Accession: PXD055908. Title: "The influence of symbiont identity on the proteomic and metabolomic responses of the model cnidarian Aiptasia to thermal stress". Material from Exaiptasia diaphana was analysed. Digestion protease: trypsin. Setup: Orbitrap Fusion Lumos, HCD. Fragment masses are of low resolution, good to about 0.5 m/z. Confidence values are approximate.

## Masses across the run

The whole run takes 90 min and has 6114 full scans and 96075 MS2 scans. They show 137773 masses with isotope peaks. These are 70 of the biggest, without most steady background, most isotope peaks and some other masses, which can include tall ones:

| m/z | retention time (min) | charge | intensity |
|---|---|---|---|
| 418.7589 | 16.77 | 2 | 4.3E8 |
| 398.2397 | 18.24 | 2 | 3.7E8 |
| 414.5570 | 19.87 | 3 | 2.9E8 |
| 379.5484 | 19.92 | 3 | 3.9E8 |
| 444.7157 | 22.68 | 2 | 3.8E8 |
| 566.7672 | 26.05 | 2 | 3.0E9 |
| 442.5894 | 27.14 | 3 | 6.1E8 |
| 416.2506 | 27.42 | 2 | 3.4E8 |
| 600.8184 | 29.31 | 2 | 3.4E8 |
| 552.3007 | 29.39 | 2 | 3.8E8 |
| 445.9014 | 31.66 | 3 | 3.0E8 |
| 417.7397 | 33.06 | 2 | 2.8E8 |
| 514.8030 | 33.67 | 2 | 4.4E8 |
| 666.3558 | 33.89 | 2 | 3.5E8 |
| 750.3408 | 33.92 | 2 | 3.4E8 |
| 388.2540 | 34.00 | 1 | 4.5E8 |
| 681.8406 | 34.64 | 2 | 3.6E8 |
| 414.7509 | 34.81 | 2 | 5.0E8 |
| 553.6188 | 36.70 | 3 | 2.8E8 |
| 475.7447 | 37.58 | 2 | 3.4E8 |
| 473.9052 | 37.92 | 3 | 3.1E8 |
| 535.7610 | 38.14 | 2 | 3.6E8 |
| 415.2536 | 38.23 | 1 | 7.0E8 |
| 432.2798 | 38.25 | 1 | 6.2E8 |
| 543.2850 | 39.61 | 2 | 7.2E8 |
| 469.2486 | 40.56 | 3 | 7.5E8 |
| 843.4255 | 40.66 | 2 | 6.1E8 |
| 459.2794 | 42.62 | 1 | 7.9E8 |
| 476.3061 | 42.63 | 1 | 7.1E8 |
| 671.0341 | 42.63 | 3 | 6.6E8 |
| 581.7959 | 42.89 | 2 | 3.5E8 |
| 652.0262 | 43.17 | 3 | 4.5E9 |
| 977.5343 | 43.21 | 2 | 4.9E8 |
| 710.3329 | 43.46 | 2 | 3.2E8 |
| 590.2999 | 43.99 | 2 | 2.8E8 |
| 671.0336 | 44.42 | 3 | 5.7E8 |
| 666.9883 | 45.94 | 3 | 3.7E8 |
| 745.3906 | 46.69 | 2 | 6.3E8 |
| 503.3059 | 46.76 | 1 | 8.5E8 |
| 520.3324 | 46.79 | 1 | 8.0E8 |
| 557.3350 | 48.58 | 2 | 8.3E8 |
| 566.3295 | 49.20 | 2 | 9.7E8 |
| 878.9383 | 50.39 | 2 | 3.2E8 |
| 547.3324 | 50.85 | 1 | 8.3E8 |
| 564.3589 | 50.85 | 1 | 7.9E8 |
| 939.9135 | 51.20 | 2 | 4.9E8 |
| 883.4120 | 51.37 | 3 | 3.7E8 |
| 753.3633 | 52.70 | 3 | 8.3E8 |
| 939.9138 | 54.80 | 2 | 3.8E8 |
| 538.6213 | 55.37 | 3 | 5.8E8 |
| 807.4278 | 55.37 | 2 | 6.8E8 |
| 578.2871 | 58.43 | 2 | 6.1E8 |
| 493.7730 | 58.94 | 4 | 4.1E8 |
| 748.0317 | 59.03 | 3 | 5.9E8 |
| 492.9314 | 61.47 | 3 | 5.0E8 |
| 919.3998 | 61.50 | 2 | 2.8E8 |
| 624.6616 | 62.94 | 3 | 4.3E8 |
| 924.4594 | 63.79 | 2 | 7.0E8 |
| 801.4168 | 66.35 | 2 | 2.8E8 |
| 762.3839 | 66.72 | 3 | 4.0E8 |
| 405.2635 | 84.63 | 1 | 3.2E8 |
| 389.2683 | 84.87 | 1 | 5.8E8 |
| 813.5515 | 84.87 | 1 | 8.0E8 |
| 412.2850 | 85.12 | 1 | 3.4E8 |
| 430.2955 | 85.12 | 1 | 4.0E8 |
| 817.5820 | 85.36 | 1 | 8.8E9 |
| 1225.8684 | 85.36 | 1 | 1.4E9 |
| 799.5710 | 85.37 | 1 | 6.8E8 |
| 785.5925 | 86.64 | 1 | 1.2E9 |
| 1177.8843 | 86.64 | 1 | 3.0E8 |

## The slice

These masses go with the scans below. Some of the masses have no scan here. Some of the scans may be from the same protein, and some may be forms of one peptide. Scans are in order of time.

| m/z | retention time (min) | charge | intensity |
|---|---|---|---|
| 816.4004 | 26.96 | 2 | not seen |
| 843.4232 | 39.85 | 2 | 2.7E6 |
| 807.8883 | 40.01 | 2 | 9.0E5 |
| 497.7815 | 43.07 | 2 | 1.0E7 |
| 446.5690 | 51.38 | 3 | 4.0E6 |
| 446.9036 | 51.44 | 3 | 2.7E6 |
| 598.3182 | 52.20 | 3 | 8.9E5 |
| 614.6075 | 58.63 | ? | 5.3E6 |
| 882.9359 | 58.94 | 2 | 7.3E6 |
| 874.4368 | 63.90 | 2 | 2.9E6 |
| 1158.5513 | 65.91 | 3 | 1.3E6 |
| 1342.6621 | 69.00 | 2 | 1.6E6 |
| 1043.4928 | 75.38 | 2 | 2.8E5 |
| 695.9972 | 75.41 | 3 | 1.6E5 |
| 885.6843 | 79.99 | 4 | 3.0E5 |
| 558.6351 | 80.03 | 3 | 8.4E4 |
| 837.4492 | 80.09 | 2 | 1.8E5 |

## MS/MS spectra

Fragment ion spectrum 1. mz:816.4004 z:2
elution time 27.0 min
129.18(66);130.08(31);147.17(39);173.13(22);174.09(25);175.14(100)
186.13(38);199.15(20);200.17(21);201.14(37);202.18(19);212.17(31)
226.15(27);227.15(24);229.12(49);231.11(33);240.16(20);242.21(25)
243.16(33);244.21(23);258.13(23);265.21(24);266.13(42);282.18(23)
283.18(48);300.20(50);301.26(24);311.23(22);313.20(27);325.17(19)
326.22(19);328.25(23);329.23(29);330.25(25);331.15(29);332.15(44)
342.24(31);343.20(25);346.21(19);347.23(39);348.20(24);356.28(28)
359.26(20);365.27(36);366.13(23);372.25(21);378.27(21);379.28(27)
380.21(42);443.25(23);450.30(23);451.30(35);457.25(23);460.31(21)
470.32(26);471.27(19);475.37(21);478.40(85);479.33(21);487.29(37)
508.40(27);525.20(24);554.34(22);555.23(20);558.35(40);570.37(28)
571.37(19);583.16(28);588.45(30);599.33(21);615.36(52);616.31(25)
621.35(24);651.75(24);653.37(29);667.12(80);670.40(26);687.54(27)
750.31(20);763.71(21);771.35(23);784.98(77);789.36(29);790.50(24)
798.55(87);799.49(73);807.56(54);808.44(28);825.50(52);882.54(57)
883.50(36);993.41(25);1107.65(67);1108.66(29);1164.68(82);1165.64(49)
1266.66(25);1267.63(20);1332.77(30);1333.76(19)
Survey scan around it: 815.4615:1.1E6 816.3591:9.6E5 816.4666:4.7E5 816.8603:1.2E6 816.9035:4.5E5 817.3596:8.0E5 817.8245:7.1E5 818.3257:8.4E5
Proposed peptide: QGNPAGPQGPLGPC(cam)GPK (prob. 99%)
Peaks accounted for: 147.17: y1, 244.21: y2, 301.26: y3, 558.35: y5, 615.36: y6, 825.50: y8, 882.54: y9, 1107.65: y11, 554.34: y11^2+, 1164.68: y12, 1332.77: y14, 667.12: y14^2+, 186.13: b2, 300.20: b3, 525.20: b6, 750.31: b8, 129.18: y1-H2O, 443.25: y4-H2O, 282.18: b3-H2O, 379.28: b4-H2O, 380.21: b4-NH3, 450.30: b5-H2O, 451.30: b5-NH3, 789.36: b9-H2O, 283.18: b3-NH3 or y3-H2O, 807.56: precursor-H2O^2+, 616.31: y6 13C, 883.50: y9 13C, 1108.66: y11 13C, 1165.64: y12 13C, 1333.76: y14 13C

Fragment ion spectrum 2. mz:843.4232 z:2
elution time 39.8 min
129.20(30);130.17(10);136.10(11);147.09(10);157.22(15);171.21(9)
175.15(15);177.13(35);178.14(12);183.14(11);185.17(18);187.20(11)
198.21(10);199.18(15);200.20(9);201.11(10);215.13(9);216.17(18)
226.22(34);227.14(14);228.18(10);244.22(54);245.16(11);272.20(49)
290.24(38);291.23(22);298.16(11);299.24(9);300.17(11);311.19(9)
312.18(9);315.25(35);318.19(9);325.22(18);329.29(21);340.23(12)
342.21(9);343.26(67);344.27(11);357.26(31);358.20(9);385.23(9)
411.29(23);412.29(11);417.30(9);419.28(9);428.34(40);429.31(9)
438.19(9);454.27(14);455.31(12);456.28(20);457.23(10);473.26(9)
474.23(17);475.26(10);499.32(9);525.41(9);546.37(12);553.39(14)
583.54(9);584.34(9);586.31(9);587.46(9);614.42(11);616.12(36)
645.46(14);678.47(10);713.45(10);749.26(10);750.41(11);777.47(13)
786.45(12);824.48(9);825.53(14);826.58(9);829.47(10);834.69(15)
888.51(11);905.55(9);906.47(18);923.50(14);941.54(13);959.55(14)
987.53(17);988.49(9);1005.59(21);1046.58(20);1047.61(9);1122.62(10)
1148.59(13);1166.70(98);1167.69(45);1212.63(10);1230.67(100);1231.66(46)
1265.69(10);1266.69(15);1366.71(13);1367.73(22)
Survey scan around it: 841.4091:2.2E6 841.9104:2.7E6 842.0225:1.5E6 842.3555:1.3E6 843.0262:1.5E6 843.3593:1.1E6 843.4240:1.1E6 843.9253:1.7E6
Proposed peptide: VGDAIPQVEVM(ox)EGTPK (prob. 99%)
Peaks accounted for: 147.09: y1, 678.47: y6, 777.47: y7, 906.47: y8, 1005.59: y9, 1230.67: y11, 616.12: y11^2+, 157.22: b2, 272.20: b3, 343.26: b4, 456.28: b5, 553.39: b6, 226.22: y2-H2O, 385.23: y4-NH3, 888.51: y8-H2O, 987.53: y9-H2O, 1212.63: y11-H2O, 325.22: b4-H2O, 1266.69: b12-H2O, 129.20: a2, 315.25: a4, 428.34: a5, 525.41: a6, 244.22: y2 or a3, 834.69: precursor-H2O^2+, 1231.66: y11 13C

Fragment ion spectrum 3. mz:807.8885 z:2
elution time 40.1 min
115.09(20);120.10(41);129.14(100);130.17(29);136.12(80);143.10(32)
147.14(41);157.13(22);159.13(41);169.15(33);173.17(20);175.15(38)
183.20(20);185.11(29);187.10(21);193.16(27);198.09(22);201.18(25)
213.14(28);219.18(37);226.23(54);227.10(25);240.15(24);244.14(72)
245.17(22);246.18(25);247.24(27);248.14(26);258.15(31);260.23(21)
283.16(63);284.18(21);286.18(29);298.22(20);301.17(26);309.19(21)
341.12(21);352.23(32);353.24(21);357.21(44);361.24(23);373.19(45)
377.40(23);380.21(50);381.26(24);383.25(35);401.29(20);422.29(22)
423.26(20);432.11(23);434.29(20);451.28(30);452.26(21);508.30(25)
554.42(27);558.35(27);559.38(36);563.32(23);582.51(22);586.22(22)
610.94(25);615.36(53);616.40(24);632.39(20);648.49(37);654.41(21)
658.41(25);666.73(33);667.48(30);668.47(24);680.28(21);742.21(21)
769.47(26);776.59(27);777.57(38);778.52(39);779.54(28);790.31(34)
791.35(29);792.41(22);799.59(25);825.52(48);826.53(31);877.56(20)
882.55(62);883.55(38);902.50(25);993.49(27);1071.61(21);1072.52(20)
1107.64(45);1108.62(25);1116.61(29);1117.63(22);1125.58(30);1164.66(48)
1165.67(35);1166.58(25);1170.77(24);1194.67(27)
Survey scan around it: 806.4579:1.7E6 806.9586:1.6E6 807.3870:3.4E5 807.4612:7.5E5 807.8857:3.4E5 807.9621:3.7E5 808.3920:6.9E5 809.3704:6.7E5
Against scan 1, the neutral mass is about 17.02 Da lighter. The peaks in common include scan 1's y3, y5, y6, y8, y9, y11, y11^2+ and y12. Shifted by that mass: that scan's b2 to 169.15, b3 to 283.16, b6 to 508.30.
Proposed peptide: (pyro)-QGNPAGPQGPLGPC(cam)GPK (prob. 99%)
Peaks accounted for: 147.14: y1, 244.14: y2, 301.17: y3, 558.35: y5, 615.36: y6, 825.52: y8, 882.55: y9, 1107.64: y11, 554.42: y11^2+, 1164.66: y12, 169.15: b2, 283.16: b3, 380.21: b4, 451.28: b5, 508.30: b6, 790.31: b9, 129.14: y1-H2O, 226.23: y2-H2O, 434.29: b5-NH3, 352.23: a4, 616.40: y6 13C, 826.53: y8 13C, 883.55: y9 13C, 1108.62: y11 13C, 1165.67: y12 13C

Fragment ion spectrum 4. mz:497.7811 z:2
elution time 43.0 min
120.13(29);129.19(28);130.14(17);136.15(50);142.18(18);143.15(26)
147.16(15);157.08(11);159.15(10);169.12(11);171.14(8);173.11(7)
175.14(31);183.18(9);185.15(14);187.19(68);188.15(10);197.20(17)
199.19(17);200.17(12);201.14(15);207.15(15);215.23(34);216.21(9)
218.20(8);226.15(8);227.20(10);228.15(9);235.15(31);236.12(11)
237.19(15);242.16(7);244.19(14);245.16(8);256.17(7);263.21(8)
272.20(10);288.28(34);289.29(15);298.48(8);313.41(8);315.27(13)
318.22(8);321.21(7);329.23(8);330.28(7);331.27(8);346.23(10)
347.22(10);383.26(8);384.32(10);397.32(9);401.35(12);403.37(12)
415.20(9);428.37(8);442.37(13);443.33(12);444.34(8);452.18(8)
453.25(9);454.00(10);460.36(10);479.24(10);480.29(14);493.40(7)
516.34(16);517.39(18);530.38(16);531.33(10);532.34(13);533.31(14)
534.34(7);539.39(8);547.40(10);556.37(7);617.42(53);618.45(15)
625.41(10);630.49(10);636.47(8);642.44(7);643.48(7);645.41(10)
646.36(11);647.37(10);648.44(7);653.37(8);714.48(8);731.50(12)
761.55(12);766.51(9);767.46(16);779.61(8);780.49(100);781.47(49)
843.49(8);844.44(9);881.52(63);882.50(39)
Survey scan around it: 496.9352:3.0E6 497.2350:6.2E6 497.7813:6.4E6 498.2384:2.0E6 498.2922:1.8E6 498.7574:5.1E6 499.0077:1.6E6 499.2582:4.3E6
Proposed peptide: ITYSELLR (prob. 99%)
Peaks accounted for: 175.14: y1, 288.28: y2, 401.35: y3, 530.38: y4, 617.42: y5, 780.49: y6, 881.52: y7, 215.23: b2, 383.26: y3-H2O, 384.32: y3-NH3, 197.20: b2-H2O, 187.19: a2, 136.15: immonium Y, 618.45: y5 13C, 781.47: y6 13C, 882.50: y7 13C

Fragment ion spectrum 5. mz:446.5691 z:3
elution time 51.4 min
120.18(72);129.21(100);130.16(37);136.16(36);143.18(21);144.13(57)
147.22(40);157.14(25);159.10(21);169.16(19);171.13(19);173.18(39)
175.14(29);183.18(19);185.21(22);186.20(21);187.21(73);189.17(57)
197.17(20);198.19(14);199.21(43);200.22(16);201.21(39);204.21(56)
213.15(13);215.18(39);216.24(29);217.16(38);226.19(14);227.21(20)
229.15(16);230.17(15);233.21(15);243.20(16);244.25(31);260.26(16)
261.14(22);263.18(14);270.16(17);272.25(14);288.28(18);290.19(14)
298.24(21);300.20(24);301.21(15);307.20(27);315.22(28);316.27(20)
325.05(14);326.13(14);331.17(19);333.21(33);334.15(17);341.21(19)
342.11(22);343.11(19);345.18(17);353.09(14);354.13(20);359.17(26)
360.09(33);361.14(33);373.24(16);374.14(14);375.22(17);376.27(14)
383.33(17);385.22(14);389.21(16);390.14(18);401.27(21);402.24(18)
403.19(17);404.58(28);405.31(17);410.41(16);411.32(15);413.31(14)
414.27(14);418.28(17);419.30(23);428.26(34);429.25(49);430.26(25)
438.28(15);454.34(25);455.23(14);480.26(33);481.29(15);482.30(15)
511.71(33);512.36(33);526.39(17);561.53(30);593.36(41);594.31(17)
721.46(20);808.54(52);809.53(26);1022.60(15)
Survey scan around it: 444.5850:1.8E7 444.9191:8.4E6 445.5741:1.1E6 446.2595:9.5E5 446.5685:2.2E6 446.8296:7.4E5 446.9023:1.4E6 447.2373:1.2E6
Proposed peptide: DTVDVSKLFEGK (prob. 99%)
Peaks accounted for: 147.22: y1, 204.21: y2, 333.21: y3, 480.26: y4, 593.36: y5, 721.46: y6, 808.54: y7, 454.34: y8^2+, 1022.60: y9, 511.71: y9^2+, 561.53: y10^2+, 217.16: b2, 373.24: b7^2+, 129.21: y1-H2O, 315.22: y3-H2O, 298.24: b3-H2O, 189.17: a2, 120.18: immonium F, 594.31: y5 13C, 809.53: y7 13C

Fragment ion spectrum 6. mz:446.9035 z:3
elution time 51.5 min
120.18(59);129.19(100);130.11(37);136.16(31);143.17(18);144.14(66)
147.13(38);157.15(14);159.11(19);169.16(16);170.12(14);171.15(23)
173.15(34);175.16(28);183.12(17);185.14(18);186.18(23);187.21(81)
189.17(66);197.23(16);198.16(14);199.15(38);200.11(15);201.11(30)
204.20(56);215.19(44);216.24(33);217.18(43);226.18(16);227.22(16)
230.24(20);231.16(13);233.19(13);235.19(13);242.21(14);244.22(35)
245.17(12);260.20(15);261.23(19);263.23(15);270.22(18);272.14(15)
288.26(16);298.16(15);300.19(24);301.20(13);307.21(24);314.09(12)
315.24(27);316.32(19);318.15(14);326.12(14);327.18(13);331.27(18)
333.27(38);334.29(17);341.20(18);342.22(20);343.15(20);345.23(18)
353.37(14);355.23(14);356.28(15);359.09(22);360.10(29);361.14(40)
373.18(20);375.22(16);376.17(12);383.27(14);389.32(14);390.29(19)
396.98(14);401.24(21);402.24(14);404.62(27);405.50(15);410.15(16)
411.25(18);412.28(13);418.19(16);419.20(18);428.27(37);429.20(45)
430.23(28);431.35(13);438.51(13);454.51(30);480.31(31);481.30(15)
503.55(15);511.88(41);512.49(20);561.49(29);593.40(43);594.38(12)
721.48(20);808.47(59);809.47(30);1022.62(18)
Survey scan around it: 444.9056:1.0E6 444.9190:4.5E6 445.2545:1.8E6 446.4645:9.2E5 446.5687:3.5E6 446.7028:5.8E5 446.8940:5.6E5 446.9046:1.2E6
Proposed peptide: DTVDVSKLFEGK at M+1 (prob. 99%)
Peaks accounted for: 147.13: y1, 204.20: y2, 333.27: y3, 480.31: y4, 593.40: y5, 721.48: y6, 361.14: y6^2+, 808.47: y7, 454.51: y8^2+, 1022.62: y9, 511.88: y9^2+, 561.49: y10^2+, 217.18: b2, 373.18: b7^2+, 129.19: y1-H2O, 186.18: y2-H2O, 315.24: y3-H2O, 199.15: b2-H2O, 298.16: b3-H2O, 189.17: a2, 288.26: a3, 120.18: immonium F, 594.38: y5 13C, 809.47: y7 13C

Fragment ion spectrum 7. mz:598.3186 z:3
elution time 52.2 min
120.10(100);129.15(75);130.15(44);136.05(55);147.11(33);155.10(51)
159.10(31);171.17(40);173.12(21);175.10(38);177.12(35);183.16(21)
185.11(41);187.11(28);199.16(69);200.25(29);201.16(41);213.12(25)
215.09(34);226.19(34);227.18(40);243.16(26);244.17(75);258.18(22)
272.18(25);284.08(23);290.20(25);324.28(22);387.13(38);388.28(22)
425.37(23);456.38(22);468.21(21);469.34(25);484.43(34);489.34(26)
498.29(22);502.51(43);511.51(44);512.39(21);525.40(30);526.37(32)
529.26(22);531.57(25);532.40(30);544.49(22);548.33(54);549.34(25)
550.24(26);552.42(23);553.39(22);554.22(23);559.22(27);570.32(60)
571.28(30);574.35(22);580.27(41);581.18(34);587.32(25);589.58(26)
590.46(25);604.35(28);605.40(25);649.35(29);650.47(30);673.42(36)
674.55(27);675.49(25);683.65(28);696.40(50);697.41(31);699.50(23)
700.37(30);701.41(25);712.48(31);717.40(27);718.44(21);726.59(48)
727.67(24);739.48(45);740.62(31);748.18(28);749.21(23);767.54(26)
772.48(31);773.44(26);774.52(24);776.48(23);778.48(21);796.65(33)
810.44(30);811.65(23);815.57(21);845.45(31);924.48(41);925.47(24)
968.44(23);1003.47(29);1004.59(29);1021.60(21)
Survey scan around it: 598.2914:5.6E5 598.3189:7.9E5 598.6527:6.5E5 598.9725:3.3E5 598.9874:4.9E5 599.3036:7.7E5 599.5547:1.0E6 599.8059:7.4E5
Proposed peptide: (cam)-KGVLFAVPGAFTPGC(cam)SK (prob. 50%)
Peaks accounted for: 147.11: y1, 548.33: y5, 649.35: y6, 796.65: y7, 924.48: y9, 1021.60: y10, 511.51: y10^2+, 726.59: y14^2+, 243.16: b2, 673.42: b6, 772.48: b7, 700.37: b14^2+, 129.15: y1-H2O, 324.28: b3-H2O, 215.09: a2, 120.10: immonium F, 549.34: y5 13C, 925.47: y9 13C

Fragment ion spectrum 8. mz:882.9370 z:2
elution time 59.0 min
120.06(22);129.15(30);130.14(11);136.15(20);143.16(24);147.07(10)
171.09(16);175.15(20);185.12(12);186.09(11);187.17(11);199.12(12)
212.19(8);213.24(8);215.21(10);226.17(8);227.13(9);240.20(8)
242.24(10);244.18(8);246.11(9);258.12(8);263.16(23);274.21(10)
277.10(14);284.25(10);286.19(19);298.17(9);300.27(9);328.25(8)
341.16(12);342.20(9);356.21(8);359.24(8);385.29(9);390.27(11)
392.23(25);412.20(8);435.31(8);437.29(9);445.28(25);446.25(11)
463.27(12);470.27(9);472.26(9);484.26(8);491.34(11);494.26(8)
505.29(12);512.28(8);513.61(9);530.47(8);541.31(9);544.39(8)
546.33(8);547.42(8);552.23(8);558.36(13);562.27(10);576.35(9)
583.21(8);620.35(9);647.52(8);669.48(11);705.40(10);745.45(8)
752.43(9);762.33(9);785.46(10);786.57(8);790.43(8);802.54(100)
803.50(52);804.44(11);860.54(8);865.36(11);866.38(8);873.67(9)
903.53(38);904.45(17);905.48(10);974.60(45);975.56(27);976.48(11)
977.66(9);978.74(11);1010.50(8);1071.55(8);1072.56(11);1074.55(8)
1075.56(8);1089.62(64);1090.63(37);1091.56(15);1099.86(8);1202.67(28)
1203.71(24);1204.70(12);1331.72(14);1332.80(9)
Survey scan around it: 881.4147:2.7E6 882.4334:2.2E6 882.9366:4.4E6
Proposed peptide: AVDM(ox)ELDATPFLGNVR at M+1 (prob. 99%)
Peaks accounted for: 175.15: y1, 274.21: y2, 445.28: y4, 558.36: y5, 705.40: y6, 802.54: y7, 903.53: y8, 974.60: y9, 1089.62: y10, 1202.67: y11, 1331.72: y12, 171.09: b2, 286.19: b3, 562.27: b5, 790.43: b7, 541.31: y5-NH3, 785.46: y7-NH3, 1071.55: y10-H2O, 1072.56: y10-NH3, 544.39: b5-H2O, 143.16: a2, 258.12: a3, 762.33: a7, 873.67: precursor-H2O^2+, 120.06: immonium F, 803.50: y7 13C, 904.45: y8 13C, 975.56: y9 13C, 1090.63: y10 13C, 1203.71: y11 13C, 1332.80: y12 13C

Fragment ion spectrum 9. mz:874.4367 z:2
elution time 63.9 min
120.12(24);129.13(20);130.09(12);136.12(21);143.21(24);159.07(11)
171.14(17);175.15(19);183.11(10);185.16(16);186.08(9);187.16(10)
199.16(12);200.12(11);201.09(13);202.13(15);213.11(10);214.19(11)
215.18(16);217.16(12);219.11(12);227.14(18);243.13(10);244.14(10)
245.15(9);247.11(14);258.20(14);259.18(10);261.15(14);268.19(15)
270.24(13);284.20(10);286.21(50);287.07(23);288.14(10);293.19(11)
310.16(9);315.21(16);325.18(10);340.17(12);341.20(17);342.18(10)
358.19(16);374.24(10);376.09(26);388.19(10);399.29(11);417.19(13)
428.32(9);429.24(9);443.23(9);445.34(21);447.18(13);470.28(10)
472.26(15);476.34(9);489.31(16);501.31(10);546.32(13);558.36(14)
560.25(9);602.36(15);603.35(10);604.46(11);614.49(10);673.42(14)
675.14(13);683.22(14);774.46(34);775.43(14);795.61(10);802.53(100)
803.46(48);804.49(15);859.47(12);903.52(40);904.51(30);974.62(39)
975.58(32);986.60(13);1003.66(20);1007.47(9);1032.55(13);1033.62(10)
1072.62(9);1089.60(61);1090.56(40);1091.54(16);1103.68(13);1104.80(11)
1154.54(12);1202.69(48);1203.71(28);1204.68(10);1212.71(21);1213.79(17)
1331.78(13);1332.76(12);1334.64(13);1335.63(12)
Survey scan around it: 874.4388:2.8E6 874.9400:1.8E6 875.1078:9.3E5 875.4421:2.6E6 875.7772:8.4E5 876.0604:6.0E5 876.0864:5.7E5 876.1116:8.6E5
Proposed peptide: AVDMELDATPFLGNVR (prob. 99%)
Peaks accounted for: 175.15: y1, 388.19: y3, 445.34: y4, 558.36: y5, 802.53: y7, 903.52: y8, 974.62: y9, 1089.60: y10, 1202.69: y11, 1331.78: y12, 171.14: b2, 286.21: b3, 417.19: b4, 546.32: b5, 774.46: b7, 428.32: y4-NH3, 1072.62: y10-NH3, 268.19: b3-H2O, 399.29: b4-H2O, 143.21: a2, 258.20: a3, 120.12: immonium F, 775.43: b7 13C, 803.46: y7 13C, 1090.56: y10 13C, 1203.71: y11 13C, 1332.76: y12 13C

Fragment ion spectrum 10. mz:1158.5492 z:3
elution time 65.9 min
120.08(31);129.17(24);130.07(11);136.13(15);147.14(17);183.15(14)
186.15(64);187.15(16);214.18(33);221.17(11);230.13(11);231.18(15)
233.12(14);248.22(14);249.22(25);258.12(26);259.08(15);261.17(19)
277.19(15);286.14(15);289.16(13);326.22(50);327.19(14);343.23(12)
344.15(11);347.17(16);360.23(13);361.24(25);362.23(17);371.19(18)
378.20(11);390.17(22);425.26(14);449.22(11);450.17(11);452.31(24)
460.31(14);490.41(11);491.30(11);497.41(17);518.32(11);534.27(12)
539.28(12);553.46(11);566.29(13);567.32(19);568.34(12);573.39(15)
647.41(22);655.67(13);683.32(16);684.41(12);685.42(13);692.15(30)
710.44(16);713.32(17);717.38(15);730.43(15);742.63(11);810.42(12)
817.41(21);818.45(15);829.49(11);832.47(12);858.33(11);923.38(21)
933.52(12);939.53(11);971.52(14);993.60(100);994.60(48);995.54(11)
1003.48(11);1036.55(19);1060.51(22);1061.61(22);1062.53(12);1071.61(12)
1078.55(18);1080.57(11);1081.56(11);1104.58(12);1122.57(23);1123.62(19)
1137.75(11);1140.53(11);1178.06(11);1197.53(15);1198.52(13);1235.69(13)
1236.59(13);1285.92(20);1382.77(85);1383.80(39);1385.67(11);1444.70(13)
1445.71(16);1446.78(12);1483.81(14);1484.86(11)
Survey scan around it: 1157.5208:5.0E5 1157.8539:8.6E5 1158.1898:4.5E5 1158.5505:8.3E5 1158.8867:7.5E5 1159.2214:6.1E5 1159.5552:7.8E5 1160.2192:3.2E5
Proposed peptide: not identified

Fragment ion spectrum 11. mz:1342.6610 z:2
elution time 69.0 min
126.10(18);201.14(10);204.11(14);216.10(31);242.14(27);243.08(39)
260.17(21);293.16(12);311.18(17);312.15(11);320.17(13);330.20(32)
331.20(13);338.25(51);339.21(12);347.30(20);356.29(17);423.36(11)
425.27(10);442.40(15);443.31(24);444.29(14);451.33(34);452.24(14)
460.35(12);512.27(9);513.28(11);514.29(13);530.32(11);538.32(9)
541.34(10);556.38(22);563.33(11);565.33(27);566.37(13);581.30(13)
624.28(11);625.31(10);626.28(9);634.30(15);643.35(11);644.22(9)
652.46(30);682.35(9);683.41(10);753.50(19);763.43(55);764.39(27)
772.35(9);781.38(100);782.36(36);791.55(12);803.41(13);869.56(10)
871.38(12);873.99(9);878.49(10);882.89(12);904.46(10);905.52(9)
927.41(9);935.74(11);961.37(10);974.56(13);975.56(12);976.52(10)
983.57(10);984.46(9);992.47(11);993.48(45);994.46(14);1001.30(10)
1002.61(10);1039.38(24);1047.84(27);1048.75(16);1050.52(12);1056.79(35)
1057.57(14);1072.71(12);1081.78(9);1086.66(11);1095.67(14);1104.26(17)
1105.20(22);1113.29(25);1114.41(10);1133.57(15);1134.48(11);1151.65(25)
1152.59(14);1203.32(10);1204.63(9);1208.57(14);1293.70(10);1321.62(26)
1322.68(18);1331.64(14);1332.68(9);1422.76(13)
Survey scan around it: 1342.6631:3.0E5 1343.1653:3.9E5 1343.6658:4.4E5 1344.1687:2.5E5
Proposed peptide: VTHINSEPDGTGLTC(cam)SLSNQLLSQL (prob. 99%)
Peaks accounted for: 260.17: y2, 347.30: y3, 460.35: y4, 201.14: b2, 338.25: b3, 451.33: b4, 565.33: b5, 652.46: b6, 781.38: b7, 878.49: b8, 993.48: b9, 1050.52: b10, 1151.65: b11, 1208.57: b12, 1321.62: b13, 1422.76: b14, 1056.79: b20^2+, 242.14: y2-H2O, 330.20: y3-NH3, 443.31: y4-NH3, 556.38: y5-NH3, 683.41: y6-H2O, 320.17: b3-H2O, 634.30: b6-H2O, 763.43: b7-H2O, 1133.57: b11-H2O, 423.36: a4, 753.50: a7, 452.24: b4 13C, 566.37: b5 13C, 782.36: b7 13C, 994.46: b9 13C, 1152.59: b11 13C, 1322.68: b13 13C

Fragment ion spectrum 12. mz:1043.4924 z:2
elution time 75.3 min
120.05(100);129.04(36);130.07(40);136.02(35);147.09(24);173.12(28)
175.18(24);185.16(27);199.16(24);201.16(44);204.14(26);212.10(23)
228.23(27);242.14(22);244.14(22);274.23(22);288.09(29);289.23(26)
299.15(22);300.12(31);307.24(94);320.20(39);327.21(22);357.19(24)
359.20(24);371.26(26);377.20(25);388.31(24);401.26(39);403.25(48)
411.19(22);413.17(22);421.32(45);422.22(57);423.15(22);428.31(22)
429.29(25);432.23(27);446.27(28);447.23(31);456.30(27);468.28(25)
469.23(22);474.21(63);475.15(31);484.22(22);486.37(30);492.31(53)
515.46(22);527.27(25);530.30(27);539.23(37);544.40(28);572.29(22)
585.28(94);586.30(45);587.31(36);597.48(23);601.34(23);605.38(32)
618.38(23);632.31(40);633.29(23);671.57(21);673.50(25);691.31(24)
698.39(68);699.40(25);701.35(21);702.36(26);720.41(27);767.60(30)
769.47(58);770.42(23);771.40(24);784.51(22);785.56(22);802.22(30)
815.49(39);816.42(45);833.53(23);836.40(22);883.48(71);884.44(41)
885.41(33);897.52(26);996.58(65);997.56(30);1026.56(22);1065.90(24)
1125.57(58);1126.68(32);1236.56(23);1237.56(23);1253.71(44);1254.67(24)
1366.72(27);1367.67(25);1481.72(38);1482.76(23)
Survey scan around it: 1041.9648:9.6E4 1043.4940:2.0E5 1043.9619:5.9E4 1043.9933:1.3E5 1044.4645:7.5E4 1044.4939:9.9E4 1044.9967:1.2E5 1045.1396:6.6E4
Proposed peptide: DGFTALDLQELNALYDC(cam)K (prob. 99%)
Peaks accounted for: 147.09: y1, 307.24: y2, 422.22: y3, 585.28: y4, 698.39: y5, 769.47: y6, 883.48: y7, 996.58: y8, 1125.57: y9, 1253.71: y10, 1366.72: y11, 1481.72: y12, 173.12: b2, 320.20: b3, 421.32: b4, 492.31: b5, 605.38: b6, 720.41: b7, 833.53: b8, 403.25: b4-H2O, 474.21: b5-H2O, 702.36: b7-H2O, 815.49: b8-H2O, 120.05: immonium F, 136.02: immonium Y, 423.15: y3 13C, 586.30: y4 13C, 699.40: y5 13C, 770.42: y6 13C, 884.44: y7 13C, 997.56: y8 13C, 1126.68: y9 13C, 1254.67: y10 13C, 1367.67: y11 13C, 1482.76: y12 13C

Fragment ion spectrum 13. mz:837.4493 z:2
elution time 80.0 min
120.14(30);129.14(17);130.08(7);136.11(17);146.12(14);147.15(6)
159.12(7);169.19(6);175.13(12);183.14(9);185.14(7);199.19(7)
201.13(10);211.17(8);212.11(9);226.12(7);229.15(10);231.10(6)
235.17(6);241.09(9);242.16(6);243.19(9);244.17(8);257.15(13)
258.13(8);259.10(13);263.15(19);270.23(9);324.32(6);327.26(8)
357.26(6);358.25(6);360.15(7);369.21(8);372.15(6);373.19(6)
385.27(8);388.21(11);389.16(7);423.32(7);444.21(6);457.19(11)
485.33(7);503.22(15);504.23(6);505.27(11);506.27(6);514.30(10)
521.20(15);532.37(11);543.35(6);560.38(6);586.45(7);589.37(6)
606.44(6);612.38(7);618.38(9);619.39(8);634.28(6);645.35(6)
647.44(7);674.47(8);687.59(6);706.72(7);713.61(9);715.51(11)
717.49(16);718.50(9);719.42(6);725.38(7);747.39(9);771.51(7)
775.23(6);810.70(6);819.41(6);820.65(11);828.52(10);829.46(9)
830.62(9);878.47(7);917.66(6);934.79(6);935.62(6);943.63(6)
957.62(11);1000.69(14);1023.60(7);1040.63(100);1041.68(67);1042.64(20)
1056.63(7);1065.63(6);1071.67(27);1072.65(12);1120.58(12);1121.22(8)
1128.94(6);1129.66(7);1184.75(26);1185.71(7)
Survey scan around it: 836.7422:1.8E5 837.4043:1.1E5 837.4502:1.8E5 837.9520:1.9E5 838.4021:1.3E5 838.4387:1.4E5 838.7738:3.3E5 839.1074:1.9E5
Proposed peptide: EEFDIPLIVIGC(cam)IR (prob. 99%)
Peaks accounted for: 175.13: y1, 505.27: y4, 618.38: y5, 717.49: y6, 830.62: y7, 943.63: y8, 1040.63: y9, 259.10: b2, 521.20: b4, 634.28: b5, 957.62: b8, 1056.63: b9, 270.23: y2-H2O, 1023.60: y9-NH3, 241.09: b2-H2O, 388.21: b3-H2O, 503.22: b4-H2O, 231.10: a2, 828.52: precursor-H2O^2+, 120.14: immonium F, 504.23: b4-H2O 13C, 718.50: y6 13C, 1041.68: y9 13C

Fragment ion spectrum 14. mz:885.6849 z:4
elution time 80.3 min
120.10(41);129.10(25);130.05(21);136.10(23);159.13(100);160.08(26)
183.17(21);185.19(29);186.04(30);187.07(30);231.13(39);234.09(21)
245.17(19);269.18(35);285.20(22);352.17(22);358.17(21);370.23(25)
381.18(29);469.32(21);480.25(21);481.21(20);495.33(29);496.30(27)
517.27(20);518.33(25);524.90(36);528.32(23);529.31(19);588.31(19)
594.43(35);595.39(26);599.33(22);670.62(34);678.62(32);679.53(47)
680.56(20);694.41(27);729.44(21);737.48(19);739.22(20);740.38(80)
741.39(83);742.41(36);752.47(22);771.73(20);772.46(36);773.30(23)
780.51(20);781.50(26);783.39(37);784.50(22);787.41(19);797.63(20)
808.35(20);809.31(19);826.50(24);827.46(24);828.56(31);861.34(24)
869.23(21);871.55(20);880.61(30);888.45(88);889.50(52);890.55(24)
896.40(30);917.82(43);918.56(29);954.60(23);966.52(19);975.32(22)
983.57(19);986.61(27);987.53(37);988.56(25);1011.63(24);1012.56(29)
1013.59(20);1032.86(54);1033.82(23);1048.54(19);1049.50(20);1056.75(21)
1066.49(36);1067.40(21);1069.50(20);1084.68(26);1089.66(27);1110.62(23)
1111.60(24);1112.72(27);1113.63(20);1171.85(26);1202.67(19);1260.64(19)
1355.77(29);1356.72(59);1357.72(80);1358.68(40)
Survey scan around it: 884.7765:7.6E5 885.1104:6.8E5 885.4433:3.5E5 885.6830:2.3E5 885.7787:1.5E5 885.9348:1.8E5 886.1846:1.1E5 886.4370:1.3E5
Proposed peptide: NEHETGDLSTIYDPSVVDSLFAARPHVPFLPD at M+1 (prob. 90%)
Peaks accounted for: 231.13: y2, 588.31: y5, 740.38: y13^2+, 594.43: y16^3+, 1032.86: y19^2+, 1171.85: y21^2+, 381.18: b3, 783.39: b7, 896.40: b8, 983.57: b9, 599.33: b11^2+, 1202.67: y11-NH3, 120.10: immonium F, 136.10: immonium Y, 784.50: b7 13C

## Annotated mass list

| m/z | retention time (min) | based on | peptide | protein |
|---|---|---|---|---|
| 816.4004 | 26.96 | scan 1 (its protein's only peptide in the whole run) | QGNPAGPQGPLGPC(cam)GPK | Uncharacterized protein (A0A913WU66) (rests on one peptide) |
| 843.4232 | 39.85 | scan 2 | VGDAIPQVEVM(ox)EGTPK | Peroxiredoxin-5 (A0A913WR39) |
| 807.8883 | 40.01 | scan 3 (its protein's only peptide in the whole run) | (pyro)-QGNPAGPQGPLGPC(cam)GPK | Uncharacterized protein (A0A913WU66) (rests on one peptide) |
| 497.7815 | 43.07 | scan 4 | ITYSELLR | Acetyl-coenzyme A synthetase (A0A913X219) |
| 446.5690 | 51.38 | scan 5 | DTVDVSKLFEGK | Peroxiredoxin-5 (A0A913WR39) |
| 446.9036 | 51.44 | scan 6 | DTVDVSKLFEGK at M+1 | Peroxiredoxin-5 (A0A913WR39) |
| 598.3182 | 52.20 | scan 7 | (cam)-KGVLFAVPGAFTPGC(cam)SK (only a guess) | Peroxiredoxin-5 (A0A913WR39), if the peptide is right |
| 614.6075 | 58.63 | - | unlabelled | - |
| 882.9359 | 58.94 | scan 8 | AVDM(ox)ELDATPFLGNVR at M+1 | Peroxiredoxin-5 (A0A913WR39) |
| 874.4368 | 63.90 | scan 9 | AVDMELDATPFLGNVR | Peroxiredoxin-5 (A0A913WR39) |
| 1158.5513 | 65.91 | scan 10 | unlabelled | - |
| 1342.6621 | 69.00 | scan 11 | VTHINSEPDGTGLTC(cam)SLSNQLLSQL | Peroxiredoxin-5 (A0A913WR39) |
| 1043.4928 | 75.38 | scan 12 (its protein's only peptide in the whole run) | DGFTALDLQELNALYDC(cam)K | Metalloendopeptidase (A0A913Y601) (rests on one peptide) |
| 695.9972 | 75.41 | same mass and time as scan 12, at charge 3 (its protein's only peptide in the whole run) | DGFTALDLQELNALYDC(cam)K | Metalloendopeptidase (A0A913Y601) (rests on one peptide) |
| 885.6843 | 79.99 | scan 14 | NEHETGDLSTIYDPSVVDSLFAARPHVPFLPD at M+1 | Acetyl-coenzyme A synthetase (A0A913X219) |
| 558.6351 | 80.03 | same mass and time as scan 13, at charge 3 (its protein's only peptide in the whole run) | EEFDIPLIVIGC(cam)IR | Active breakpoint cluster region-related protein-like (A0A913YSW7) (rests on one peptide) |
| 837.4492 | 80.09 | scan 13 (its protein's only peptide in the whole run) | EEFDIPLIVIGC(cam)IR | Active breakpoint cluster region-related protein-like (A0A913YSW7) (rests on one peptide) |

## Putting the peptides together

- Scans 2, 5, 6, 8, 9 and 11: 4 peptides of Peroxiredoxin-5 (A0A913WR39). These scans cover residues 32-59, 134-149 and 162-186 of its 186 residues. Scan 7 may belong here too.
- Scans 4 and 14: 2 peptides of Acetyl-coenzyme A synthetase (A0A913X219). These scans cover residues 122-129 and 639-670 of its 670 residues.